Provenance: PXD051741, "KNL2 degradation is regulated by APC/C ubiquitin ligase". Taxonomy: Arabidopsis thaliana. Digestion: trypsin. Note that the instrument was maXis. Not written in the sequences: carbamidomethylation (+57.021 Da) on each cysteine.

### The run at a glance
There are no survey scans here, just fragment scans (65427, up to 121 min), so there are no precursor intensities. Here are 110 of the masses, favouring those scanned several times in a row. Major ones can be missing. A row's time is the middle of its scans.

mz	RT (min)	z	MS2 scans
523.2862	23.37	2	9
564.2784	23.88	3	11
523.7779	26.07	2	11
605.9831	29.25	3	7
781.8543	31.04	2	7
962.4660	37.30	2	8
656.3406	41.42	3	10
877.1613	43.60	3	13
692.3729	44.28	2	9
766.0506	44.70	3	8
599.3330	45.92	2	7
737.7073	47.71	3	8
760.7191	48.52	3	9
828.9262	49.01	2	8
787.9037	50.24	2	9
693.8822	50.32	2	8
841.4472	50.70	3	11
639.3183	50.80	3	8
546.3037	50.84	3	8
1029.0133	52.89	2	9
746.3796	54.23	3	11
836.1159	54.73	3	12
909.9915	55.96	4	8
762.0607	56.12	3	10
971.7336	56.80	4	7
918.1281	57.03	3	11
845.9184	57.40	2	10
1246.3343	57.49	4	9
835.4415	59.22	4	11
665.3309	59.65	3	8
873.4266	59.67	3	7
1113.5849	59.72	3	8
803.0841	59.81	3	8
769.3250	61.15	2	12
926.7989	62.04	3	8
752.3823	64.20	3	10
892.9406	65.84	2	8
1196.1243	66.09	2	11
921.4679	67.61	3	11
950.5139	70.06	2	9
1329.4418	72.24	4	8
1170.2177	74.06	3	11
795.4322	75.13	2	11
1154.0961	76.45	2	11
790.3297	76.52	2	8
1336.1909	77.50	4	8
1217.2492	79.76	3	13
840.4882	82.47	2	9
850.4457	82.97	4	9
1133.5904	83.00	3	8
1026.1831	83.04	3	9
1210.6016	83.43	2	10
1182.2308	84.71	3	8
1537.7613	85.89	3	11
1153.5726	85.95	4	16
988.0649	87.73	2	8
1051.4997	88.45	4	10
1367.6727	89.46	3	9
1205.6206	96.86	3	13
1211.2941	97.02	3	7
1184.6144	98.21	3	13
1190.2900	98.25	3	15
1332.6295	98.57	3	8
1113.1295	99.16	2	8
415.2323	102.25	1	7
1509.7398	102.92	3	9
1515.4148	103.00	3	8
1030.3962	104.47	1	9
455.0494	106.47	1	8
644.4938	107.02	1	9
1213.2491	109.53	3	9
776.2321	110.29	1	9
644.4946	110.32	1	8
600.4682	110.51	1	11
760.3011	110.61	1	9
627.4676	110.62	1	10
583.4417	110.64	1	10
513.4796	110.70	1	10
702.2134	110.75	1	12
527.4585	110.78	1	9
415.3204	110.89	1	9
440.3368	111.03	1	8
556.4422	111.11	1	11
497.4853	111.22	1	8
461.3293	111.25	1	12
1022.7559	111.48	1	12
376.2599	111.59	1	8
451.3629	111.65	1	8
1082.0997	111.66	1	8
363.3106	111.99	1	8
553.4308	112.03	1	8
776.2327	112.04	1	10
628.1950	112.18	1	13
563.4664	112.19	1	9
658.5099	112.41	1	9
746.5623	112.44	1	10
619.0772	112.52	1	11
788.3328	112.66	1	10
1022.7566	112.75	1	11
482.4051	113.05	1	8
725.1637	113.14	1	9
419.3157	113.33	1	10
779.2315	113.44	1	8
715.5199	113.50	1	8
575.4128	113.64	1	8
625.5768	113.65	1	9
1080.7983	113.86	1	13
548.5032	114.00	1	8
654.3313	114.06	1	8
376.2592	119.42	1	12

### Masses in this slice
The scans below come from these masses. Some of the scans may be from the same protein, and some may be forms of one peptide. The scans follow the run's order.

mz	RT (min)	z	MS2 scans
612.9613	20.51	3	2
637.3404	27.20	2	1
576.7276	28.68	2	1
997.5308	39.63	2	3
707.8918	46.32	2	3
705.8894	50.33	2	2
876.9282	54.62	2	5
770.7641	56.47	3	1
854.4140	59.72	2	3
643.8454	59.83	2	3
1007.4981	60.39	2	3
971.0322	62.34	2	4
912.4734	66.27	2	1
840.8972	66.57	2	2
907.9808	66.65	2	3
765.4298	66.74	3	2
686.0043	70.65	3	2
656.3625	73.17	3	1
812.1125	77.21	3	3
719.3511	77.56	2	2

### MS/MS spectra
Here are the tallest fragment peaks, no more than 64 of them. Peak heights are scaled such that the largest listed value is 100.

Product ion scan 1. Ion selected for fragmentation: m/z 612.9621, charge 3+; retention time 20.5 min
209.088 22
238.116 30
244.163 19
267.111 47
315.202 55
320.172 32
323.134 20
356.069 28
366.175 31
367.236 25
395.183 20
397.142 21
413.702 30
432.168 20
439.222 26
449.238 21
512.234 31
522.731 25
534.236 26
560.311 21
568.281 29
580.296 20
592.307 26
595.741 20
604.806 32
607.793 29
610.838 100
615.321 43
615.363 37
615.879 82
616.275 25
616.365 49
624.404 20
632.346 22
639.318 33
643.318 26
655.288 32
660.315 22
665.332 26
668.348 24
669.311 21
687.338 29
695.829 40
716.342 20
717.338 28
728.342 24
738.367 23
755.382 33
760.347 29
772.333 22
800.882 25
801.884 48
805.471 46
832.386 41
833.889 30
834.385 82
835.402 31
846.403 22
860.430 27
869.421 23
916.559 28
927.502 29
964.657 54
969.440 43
Marked peaks: y2 at 244.16, y7 at 832.39, y8 at 969.44, y12^2 at 660.32, y13^2 at 695.83, y14^2 at 760.35, y15^2 at 833.89, y9-NH3^2 at 512.23, y11-NH3^2 at 616.28, y15-CH4SO^2 at 801.88
Match: AVFEAAAHAHPEM[+15.9949]QSPK
How sure: fairly confident

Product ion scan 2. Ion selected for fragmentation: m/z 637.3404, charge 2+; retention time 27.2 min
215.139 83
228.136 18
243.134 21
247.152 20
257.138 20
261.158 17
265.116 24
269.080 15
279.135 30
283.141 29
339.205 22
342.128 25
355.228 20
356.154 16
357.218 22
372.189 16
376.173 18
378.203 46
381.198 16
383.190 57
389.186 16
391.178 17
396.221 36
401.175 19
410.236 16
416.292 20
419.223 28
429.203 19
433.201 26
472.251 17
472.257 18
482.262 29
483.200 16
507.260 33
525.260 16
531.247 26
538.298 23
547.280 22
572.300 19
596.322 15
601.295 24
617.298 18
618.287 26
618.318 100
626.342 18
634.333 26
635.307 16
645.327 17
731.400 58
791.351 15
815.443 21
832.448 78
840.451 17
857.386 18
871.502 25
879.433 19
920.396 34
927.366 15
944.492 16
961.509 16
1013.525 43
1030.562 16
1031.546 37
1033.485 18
Marked peaks: y2 at 261.16, y4 at 419.22, y5 at 547.28, y6 at 618.32, y7 at 731.40, y8 at 832.45, y10 at 1031.55, b2 at 243.13, b10 at 1013.53, y6-NH3 at 601.30, y9-NH3^2 at 472.25, b5-H2O at 525.26, a2 at 215.14, QSAN internal at 401.18
Match: EIAQTIAQSANK
How sure: confident

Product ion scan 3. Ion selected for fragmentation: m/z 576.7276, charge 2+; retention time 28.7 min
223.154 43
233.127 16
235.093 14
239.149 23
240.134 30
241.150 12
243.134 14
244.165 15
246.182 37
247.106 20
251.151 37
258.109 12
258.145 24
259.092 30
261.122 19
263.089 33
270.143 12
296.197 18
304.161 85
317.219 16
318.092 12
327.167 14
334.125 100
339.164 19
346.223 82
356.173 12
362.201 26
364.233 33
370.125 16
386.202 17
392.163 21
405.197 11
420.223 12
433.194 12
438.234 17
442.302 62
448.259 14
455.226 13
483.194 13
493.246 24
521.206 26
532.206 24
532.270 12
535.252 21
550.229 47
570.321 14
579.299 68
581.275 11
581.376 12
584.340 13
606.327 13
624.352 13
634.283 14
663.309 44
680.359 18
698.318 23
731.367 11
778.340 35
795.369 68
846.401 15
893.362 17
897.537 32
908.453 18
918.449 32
Marked peaks: y2 at 304.16, y4 at 550.23, y5 at 663.31, y6 at 778.34, y7 at 893.36
Match: GDSDDIMDER
How sure: fairly confident

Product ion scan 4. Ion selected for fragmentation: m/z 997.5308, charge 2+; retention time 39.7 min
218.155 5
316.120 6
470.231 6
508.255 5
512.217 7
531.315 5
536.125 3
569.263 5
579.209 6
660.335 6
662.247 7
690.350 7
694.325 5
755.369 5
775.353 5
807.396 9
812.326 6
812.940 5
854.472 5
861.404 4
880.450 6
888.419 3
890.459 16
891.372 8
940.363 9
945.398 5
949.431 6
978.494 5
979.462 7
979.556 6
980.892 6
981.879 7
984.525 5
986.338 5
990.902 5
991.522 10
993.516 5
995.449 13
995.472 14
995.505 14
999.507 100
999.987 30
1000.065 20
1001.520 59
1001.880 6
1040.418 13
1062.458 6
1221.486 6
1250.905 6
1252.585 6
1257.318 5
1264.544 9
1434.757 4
Marked peaks: y7 at 690.35, y9 at 890.46, b5 at 508.26, b7 at 694.33, b8 at 807.40, b10 at 991.52, b18-NH3^2 at 880.45
Match: AVAEHGELALITVEGSQAAK
How sure: fairly confident

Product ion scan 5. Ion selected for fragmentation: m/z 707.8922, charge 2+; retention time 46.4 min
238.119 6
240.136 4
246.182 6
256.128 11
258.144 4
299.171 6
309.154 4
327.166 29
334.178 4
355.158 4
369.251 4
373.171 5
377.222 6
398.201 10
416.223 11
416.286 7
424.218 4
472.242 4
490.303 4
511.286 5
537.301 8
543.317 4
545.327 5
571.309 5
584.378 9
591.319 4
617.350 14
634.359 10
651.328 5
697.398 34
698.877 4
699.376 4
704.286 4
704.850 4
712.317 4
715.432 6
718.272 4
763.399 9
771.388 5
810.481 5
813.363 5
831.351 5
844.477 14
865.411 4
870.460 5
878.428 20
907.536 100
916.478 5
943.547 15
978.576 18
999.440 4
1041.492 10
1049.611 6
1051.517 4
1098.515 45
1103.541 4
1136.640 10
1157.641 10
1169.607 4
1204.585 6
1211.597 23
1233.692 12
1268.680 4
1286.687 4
Marked peaks: y2 at 246.18, y4 at 416.29, y5 at 545.33, y7 at 715.43, y8 at 844.48, y9 at 943.55, y11 at 1157.64, y12 at 1286.69, b2 at 258.14, b3 at 373.17, b4 at 472.24, b5 at 571.31, b7 at 771.39, b8 at 870.46, b11 at 1169.61, b12 at 1268.68, b2-H2O at 240.14, b3-H2O at 355.16, a5 at 543.32, parent-NH3^2 at 699.38
Match: KEDVVEAVEGIVK
How sure: confident

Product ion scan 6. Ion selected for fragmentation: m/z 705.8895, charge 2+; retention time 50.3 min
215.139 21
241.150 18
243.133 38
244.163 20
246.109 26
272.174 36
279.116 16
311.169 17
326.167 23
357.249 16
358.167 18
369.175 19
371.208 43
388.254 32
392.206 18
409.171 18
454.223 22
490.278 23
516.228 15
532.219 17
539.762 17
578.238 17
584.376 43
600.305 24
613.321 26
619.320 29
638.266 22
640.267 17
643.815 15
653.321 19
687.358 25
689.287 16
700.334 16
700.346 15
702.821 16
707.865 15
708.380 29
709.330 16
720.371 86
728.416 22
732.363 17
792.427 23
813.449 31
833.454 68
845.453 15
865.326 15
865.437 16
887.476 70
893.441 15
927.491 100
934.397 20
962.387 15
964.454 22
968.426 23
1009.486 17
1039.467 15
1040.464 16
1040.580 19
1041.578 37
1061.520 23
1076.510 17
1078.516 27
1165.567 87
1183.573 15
Marked peaks: y3 at 388.25, y5 at 584.38, y7 at 813.45, y8 at 927.49, y9 at 1040.58, b3 at 371.21
Match: ALWLNDNPVLQK
How sure: fairly confident

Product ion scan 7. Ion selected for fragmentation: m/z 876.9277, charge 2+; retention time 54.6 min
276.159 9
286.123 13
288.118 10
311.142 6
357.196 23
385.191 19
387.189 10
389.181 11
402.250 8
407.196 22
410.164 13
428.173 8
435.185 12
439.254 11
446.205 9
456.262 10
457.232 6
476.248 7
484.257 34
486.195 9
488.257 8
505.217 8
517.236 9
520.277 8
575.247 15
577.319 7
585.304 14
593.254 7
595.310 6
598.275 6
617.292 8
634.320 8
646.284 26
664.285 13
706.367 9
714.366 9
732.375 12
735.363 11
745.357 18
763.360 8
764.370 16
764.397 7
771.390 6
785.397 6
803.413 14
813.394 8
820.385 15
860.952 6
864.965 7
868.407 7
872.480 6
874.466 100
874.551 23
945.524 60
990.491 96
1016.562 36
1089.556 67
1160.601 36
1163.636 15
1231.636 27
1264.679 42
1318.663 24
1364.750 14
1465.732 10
Marked peaks: y2 at 276.16, y3 at 407.20, y4 at 520.28, y7 at 820.39, y9 at 990.49, y10 at 1089.56, y11 at 1160.60, y12 at 1231.64, y13 at 1318.66, y14 at 1465.73, b3 at 288.12, b4 at 435.19, b6 at 593.25, b7 at 664.29, b8 at 763.36, y3-H2O at 389.18, b6-H2O at 575.25, b7-H2O at 646.28, b8-H2O at 745.36, a8 at 735.36, parent-NH3^2 at 868.41
Match: ESAFSAAVLGDNALMEK
How sure: confident

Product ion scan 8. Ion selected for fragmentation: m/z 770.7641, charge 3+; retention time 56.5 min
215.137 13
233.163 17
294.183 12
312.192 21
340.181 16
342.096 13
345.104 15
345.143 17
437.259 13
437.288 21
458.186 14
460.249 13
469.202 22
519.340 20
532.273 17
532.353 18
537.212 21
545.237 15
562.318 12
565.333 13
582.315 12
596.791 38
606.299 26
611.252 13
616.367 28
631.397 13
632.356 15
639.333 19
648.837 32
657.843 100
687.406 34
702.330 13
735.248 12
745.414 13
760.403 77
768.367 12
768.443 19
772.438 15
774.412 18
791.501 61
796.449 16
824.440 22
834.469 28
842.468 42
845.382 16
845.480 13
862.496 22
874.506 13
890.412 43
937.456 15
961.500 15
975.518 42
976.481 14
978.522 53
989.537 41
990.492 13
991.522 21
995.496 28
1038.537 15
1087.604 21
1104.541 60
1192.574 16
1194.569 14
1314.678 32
Marked peaks: y6 at 616.37, y7 at 687.41, y8 at 834.47, y15^2 at 760.40, b5 at 565.33, b7 at 791.50, b19-H2O^2 at 989.54
Match: KPPIEILPPGM[+15.9949]SSIFASITAPK
How sure: tentative

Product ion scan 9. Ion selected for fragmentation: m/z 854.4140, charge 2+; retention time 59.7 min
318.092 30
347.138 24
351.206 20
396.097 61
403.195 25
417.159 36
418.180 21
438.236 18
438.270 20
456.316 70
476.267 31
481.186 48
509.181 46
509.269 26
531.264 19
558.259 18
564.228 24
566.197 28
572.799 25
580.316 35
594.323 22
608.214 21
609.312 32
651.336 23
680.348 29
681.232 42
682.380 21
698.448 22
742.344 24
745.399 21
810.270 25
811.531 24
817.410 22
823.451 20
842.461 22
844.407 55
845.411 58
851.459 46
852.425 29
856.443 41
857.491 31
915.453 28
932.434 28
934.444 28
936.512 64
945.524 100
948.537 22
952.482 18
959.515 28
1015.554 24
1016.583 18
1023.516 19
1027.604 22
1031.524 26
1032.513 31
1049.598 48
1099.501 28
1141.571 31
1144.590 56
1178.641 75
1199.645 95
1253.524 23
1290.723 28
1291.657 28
Marked peaks: y4 at 609.31, y5 at 680.35, y6 at 817.41, y7 at 932.43, y9 at 1144.59, y9^2 at 572.80, y10 at 1291.66, b3 at 318.09, b4 at 417.16, b5 at 564.23, b10 at 1099.50, parent-H2O^2 at 845.41
Match: DSDVFLVDHAWTFR
How sure: confident

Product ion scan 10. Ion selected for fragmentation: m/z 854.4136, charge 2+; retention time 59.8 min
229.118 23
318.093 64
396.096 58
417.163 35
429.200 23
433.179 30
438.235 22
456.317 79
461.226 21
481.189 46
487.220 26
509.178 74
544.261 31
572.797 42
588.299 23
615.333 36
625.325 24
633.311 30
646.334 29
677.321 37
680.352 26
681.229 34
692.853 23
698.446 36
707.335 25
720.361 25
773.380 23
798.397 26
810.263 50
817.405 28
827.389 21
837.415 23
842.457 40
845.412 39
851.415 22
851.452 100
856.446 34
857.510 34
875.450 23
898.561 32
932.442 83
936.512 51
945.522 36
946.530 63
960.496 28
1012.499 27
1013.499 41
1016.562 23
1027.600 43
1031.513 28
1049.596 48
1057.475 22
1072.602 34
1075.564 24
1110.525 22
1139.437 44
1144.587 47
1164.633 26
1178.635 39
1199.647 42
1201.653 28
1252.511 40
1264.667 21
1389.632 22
Same precursor as scan 9 and at about the same time. The peaks in common include scan 9's b3, b4, y5, y6, y7, y9 and y9^2.
Marked peaks: y5 at 680.35, y6 at 817.41, y7 at 932.44, y8 at 1031.51, y9 at 1144.59, y9^2 at 572.80, y10^2 at 646.33, b3 at 318.09, b4 at 417.16, b6 at 677.32, y8-H2O at 1013.50, parent-H2O^2 at 845.41
Match: DSDVFLVDHAWTFR
How sure: confident

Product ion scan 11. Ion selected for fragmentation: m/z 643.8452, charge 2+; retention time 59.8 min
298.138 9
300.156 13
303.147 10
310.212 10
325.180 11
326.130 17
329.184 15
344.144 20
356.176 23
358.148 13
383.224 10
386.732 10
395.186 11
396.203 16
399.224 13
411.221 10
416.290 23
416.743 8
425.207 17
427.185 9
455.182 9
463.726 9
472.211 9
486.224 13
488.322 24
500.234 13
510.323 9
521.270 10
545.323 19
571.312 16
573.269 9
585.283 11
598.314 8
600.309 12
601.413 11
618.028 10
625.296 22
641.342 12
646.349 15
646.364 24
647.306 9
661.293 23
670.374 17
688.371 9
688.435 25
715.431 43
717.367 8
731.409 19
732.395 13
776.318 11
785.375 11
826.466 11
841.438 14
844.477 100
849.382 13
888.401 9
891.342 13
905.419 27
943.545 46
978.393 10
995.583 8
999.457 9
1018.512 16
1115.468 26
Compared with scan 5, the neutral mass is about 128.09 Da lighter. Shared peaks include that scan's y4, y5, y7, y8 and y9. Moved by the same mass: that scan's b4 to 344.14 (b3 here).
Marked peaks: y4 at 416.29, y5 at 545.32, y7 at 715.43, y8 at 844.48, y9 at 943.55, b3 at 344.14, y8-H2O at 826.47, b3-H2O at 326.13, b4-H2O at 425.21, VEA internal at 300.16, VVEA internal at 399.22
Match: EDVVEAVEGIVK
How sure: fairly confident

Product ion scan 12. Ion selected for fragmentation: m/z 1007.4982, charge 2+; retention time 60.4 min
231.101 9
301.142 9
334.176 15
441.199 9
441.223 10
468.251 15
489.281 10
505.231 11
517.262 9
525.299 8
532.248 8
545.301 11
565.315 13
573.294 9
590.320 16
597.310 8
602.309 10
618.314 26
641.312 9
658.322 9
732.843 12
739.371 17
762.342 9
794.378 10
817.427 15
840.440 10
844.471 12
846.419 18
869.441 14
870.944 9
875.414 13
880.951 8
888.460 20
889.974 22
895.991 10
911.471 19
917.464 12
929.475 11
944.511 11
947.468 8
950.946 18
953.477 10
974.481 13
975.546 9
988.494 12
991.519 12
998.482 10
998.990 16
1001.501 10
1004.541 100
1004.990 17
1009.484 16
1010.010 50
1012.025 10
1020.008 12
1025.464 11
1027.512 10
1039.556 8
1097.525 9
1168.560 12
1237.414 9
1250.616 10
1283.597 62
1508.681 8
Marked peaks: y5 at 545.30, y7 at 739.37, y8 at 840.44, y9 at 911.47, y11 at 1097.53, y12 at 1168.56, y13 at 1283.60, y17^2 at 869.44, b4 at 505.23, b5 at 618.31, b7 at 846.42, b8 at 917.46, b9 at 988.49, y10-NH3 at 1009.48, a5 at 590.32, parent-H2O^2 at 998.48, parent-NH3^2 at 998.99
Match: EFLDLIDAADATGHADIAR
How sure: confident

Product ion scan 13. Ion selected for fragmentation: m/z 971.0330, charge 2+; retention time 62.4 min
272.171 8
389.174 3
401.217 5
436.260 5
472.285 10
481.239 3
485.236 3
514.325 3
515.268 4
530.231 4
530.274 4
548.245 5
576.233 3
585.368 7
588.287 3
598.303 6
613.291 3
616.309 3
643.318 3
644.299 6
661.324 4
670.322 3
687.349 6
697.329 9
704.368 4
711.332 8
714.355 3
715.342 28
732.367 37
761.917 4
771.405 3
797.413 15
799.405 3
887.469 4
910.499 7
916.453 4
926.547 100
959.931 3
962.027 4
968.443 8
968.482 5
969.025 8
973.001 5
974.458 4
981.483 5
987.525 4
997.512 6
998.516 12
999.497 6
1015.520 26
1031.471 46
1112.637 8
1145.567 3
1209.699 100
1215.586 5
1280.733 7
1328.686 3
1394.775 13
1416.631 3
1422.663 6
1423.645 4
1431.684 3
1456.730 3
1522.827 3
Marked peaks: y2 at 272.17, y4 at 472.29, y5 at 585.37, y8 at 926.55, y10 at 1112.64, y11 at 1209.70, y12 at 1280.73, y13 at 1394.78, y14 at 1522.83, y14^2 at 761.92, b6 at 661.32, b7 at 732.37, b9 at 916.45, b10 at 1015.52, b4-H2O at 401.22, b6-H2O at 643.32, b6-NH3 at 644.30, b7-H2O at 714.36, b7-NH3 at 715.34, b10-H2O at 997.51, a7 at 704.37, a10 at 987.53, parent-H2O^2 at 962.03
Match: LASFQNAPSVPPFLSLPR
How sure: confident

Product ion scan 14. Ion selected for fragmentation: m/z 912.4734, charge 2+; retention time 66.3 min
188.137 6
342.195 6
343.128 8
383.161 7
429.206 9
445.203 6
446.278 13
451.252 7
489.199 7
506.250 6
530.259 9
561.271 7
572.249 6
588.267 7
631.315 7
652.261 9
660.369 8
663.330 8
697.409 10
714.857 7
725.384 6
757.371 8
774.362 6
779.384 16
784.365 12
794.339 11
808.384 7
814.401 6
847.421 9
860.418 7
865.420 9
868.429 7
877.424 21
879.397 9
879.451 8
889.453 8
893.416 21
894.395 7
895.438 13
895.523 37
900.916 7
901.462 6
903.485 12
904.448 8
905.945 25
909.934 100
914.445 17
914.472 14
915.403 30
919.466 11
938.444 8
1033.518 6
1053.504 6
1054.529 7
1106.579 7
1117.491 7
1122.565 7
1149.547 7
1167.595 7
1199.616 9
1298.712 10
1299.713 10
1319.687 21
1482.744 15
Marked peaks: y3 at 446.28, y7 at 903.49, y11 at 1319.69, y12 at 1482.74, b7 at 808.38
Match: EIVYSDTLSELQWLK
How sure: fairly confident

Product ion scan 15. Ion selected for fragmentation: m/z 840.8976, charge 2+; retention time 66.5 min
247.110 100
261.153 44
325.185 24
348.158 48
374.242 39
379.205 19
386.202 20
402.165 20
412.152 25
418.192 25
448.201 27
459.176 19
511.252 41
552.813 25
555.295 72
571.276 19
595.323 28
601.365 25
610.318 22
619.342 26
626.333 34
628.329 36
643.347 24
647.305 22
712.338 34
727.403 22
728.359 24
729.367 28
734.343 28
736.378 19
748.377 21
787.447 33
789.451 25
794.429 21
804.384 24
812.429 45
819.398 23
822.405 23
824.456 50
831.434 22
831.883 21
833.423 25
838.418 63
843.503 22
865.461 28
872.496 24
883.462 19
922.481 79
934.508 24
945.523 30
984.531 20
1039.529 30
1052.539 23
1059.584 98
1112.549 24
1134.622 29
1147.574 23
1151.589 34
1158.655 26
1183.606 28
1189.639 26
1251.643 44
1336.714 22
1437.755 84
Marked peaks: y3 at 261.15, y4 at 374.24, y6 at 601.37, y7 at 787.45, y8 at 934.51, y11 at 1251.64, y11^2 at 626.33, b4-H2O at 412.15, parent-H2O^2 at 831.88
Match: EGNETDTFWNLLGGK
How sure: fairly confident

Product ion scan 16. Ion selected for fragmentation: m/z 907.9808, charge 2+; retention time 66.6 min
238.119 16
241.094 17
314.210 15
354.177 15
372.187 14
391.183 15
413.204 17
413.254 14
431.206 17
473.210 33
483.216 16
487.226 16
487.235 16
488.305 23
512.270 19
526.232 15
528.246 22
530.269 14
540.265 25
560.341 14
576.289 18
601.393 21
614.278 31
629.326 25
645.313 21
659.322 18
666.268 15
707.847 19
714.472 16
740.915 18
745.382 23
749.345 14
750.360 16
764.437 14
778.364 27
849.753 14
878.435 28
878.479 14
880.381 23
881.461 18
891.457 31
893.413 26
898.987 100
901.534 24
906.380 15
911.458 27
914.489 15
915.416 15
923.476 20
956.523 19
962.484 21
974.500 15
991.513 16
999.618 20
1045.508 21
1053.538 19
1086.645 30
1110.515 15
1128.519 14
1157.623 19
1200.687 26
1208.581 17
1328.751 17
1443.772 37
Marked peaks: y4 at 488.31, y5 at 601.39, y6 at 714.47, y9 at 999.62, y10 at 1086.65, y11 at 1200.69, y12 at 1328.75, y13 at 1443.77, b4 at 372.19, b9 at 915.42, b3-H2O at 241.09, b4-H2O at 354.18, parent-H2O^2 at 898.99
Match: GNSLDQNSVGELLEVLK
How sure: confident

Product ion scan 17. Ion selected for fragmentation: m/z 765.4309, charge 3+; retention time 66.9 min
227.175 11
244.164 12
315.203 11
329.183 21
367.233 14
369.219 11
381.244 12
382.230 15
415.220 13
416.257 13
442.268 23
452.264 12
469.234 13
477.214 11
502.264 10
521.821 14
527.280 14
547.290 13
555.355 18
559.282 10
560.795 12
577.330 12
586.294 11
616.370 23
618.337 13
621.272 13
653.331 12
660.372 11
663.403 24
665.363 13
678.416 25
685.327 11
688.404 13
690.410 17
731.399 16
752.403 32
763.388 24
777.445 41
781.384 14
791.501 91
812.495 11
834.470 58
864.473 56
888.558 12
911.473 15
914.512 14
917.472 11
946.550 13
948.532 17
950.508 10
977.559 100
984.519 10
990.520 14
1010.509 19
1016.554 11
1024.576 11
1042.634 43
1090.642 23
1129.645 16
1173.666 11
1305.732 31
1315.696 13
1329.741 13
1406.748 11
Marked peaks: y2 at 244.16, y3 at 315.20, y4 at 416.26, y6 at 616.37, y8 at 834.47, y14 at 1406.75, y15^2 at 752.40, b6 at 678.42, b7 at 791.50, b8 at 888.56, b10 at 1042.63, b10^2 at 521.82, b11 at 1173.67, y19-H2O^2 at 977.56, b13-H2O at 1329.74, b13-H2O^2 at 665.36
Match: KPPIEILPPGMSSIFASITAPK
How sure: fairly confident

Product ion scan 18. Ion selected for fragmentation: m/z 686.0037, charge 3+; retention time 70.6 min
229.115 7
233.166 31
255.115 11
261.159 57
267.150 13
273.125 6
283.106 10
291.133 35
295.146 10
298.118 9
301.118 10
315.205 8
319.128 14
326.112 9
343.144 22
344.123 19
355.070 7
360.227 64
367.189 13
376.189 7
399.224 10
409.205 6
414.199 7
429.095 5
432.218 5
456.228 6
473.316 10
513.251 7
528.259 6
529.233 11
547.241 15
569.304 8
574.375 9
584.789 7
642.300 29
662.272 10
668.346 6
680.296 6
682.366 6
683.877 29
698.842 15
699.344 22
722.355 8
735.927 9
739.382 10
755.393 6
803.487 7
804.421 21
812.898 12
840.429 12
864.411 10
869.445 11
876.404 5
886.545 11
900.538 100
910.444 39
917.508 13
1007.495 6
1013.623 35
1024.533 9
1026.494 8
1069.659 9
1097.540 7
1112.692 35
Relative to scan 12, the neutral mass is about 42.01 Da heavier. Recurring here: scan 12's y7, y8, y11 and y17^2. Moved by the same mass: scan 12's b4 to 547.24.
Marked peaks: y6 at 682.37, y7 at 739.38, y8 at 840.43, y10 at 1026.49, y11 at 1097.54, y12^2 at 584.79, y13^2 at 642.30, y14^2 at 698.84, y15^2 at 755.39, y16^2 at 812.90, y17^2 at 869.45, b2 at 319.13, b3 at 432.22, b4 at 547.24, y7-NH3 at 722.36, b2-H2O at 301.12, b3-H2O at 414.20, b4-H2O at 529.23, a2 at 291.13, FLD internal at 376.19, y14^2 isotope at 699.34
Match: [+42.0106]-EFLDLIDAADATGHADIAR
How sure: leaning

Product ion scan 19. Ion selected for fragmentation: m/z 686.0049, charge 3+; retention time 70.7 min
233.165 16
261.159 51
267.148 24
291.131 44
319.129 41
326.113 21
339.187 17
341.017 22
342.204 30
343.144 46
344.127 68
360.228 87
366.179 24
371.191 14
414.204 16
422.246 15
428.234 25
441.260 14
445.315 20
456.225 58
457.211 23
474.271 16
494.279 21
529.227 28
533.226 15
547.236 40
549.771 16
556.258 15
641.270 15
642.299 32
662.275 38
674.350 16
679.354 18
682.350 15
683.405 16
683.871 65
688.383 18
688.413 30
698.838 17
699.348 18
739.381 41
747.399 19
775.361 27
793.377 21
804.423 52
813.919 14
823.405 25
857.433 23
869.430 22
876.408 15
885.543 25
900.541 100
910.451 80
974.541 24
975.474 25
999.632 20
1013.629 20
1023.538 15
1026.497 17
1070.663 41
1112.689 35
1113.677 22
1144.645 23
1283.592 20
Marked peaks: y4 at 474.27, y6 at 682.35, y7 at 739.38, y10 at 1026.50, y13 at 1283.59, y13^2 at 642.30, y14^2 at 698.84, y17^2 at 869.43, b2 at 319.13, b4 at 547.24, y8-NH3 at 823.41, b3-H2O at 414.20, b4-H2O at 529.23, a2 at 291.13, IDAA internal at 371.19
Match: [+42.0106]-EFLDLIDAADATGHADIAR
How sure: doubtful

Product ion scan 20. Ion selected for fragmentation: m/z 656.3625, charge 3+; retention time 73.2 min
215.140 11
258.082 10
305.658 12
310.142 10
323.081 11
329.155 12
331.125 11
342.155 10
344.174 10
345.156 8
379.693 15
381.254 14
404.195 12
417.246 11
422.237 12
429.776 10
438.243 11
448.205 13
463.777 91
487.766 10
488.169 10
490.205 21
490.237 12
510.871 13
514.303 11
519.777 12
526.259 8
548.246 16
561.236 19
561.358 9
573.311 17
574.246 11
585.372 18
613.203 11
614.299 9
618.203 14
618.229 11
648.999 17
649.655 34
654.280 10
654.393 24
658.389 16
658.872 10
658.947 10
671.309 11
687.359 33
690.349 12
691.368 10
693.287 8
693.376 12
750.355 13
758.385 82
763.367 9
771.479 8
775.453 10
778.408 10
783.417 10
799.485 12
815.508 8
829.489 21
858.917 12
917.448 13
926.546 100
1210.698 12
Marked peaks: y5 at 585.37, y7 at 829.49, y8 at 926.55, y8^2 at 463.78, b7 at 758.39
Match: [+26.0157]-LASFQNAPSVPPFLSLPR
How sure: doubtful

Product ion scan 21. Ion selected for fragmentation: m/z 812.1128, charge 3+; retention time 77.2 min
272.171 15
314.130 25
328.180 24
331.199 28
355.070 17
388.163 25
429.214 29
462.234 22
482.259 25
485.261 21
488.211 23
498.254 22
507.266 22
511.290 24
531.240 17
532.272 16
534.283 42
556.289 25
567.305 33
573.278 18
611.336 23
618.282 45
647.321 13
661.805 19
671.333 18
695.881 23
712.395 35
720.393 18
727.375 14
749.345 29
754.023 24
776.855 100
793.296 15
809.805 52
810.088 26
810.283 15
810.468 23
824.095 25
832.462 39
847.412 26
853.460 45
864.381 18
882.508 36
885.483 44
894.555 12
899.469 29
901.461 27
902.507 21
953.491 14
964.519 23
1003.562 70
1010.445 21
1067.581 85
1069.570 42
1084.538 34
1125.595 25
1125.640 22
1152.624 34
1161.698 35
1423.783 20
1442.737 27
Marked peaks: y3 at 331.20, y13 at 1423.78, y13^2 at 712.40, y17^2 at 882.51, y19^2 at 1003.56, b3 at 429.21, b5 at 671.33
Match: WLELEGLGIVDDSLLSLHLPSK
How sure: tentative

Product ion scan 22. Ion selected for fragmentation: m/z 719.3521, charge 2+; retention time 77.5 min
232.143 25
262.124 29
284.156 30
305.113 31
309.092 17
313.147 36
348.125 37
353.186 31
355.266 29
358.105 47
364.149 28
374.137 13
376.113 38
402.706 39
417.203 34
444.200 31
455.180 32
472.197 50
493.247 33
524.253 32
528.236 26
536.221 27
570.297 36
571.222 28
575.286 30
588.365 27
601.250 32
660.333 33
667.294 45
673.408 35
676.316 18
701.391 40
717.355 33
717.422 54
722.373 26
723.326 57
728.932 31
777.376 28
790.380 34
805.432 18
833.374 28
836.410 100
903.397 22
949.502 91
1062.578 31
Marked peaks: y6 at 723.33, y7 at 836.41, y9 at 1062.58, b3 at 376.11, b3-H2O at 358.11
Match: [+42.0106]-MDSLLLEDFGQK
How sure: leaning

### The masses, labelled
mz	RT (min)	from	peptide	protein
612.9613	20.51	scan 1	AVFEAAAHAHPEM[+15.9949]QSPK	a variant or close relative of Tubulin--tyrosine ligase-like protein 12 SET-like domain-containing protein (A0A5S9WV66)
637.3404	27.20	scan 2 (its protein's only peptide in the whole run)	EIAQTIAQSANK	PHB2 (rests on one peptide)
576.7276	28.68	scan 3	GDSDDIMDER	TWD40-2
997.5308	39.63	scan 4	AVAEHGELALITVEGSQAAK	TWD40-2
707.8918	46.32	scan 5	KEDVVEAVEGIVK	TWD40-2
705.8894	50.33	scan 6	ALWLNDNPVLQK	Tubulin--tyrosine ligase-like protein 12 SET-like domain-containing protein (A0A5S9WV66)
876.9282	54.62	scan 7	ESAFSAAVLGDNALMEK	TWD40-2
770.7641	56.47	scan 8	KPPIEILPPGM[+15.9949]SSIFASITAPK (uncertain)	TWD40-2, if the peptide is right
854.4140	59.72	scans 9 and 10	DSDVFLVDHAWTFR	Tubulin--tyrosine ligase-like protein 12 SET-like domain-containing protein (A0A5S9WV66)
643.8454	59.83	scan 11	EDVVEAVEGIVK	TWD40-2
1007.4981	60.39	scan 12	EFLDLIDAADATGHADIAR	TWD40-2
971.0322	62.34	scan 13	LASFQNAPSVPPFLSLPR	TWD40-2
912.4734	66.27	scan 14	EIVYSDTLSELQWLK	CHR12
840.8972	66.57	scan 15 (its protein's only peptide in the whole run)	EGNETDTFWNLLGGK	VLN1 (rests on one peptide)
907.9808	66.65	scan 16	GNSLDQNSVGELLEVLK	Tubulin--tyrosine ligase-like protein 12 SET-like domain-containing protein (A0A5S9WV66)
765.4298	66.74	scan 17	KPPIEILPPGMSSIFASITAPK	TWD40-2
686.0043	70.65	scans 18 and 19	[+42.0106]-EFLDLIDAADATGHADIAR (uncertain)	TWD40-2, if the peptide is right
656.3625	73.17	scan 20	[+26.0157]-LASFQNAPSVPPFLSLPR (only a guess)	TWD40-2, if the peptide is right
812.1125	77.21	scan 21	WLELEGLGIVDDSLLSLHLPSK (uncertain)	Tubulin--tyrosine ligase-like protein 12 SET-like domain-containing protein (A0A5S9WV66), if the peptide is right
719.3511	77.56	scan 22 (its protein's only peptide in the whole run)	[+42.0106]-MDSLLLEDFGQK (uncertain)	hypothetical protein (A0A7G2FGH9), if the peptide is right (rests on one peptide)

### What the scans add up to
- Scans 1, 6, 9, 10 and 16: 4 peptides of Tubulin--tyrosine ligase-like protein 12 SET-like domain-containing protein (C24_LOCUS6686, A0A5S9WV66) or of its close relatives. Scan 21 may belong here too.
- Scans 3, 4, 5, 7, 11, 12, 13 and 17: 8 peptides of Transducin/WD40 repeat-like superfamily protein (TWD40-2, F4KIH8). These scans cover residues 775-794, 810-827, 831-840, 998-1010, 1014-1032, 1084-1100 and 1170-1191 of its 1377 residues. Scans 8, 18, 19 and 20 may belong here too.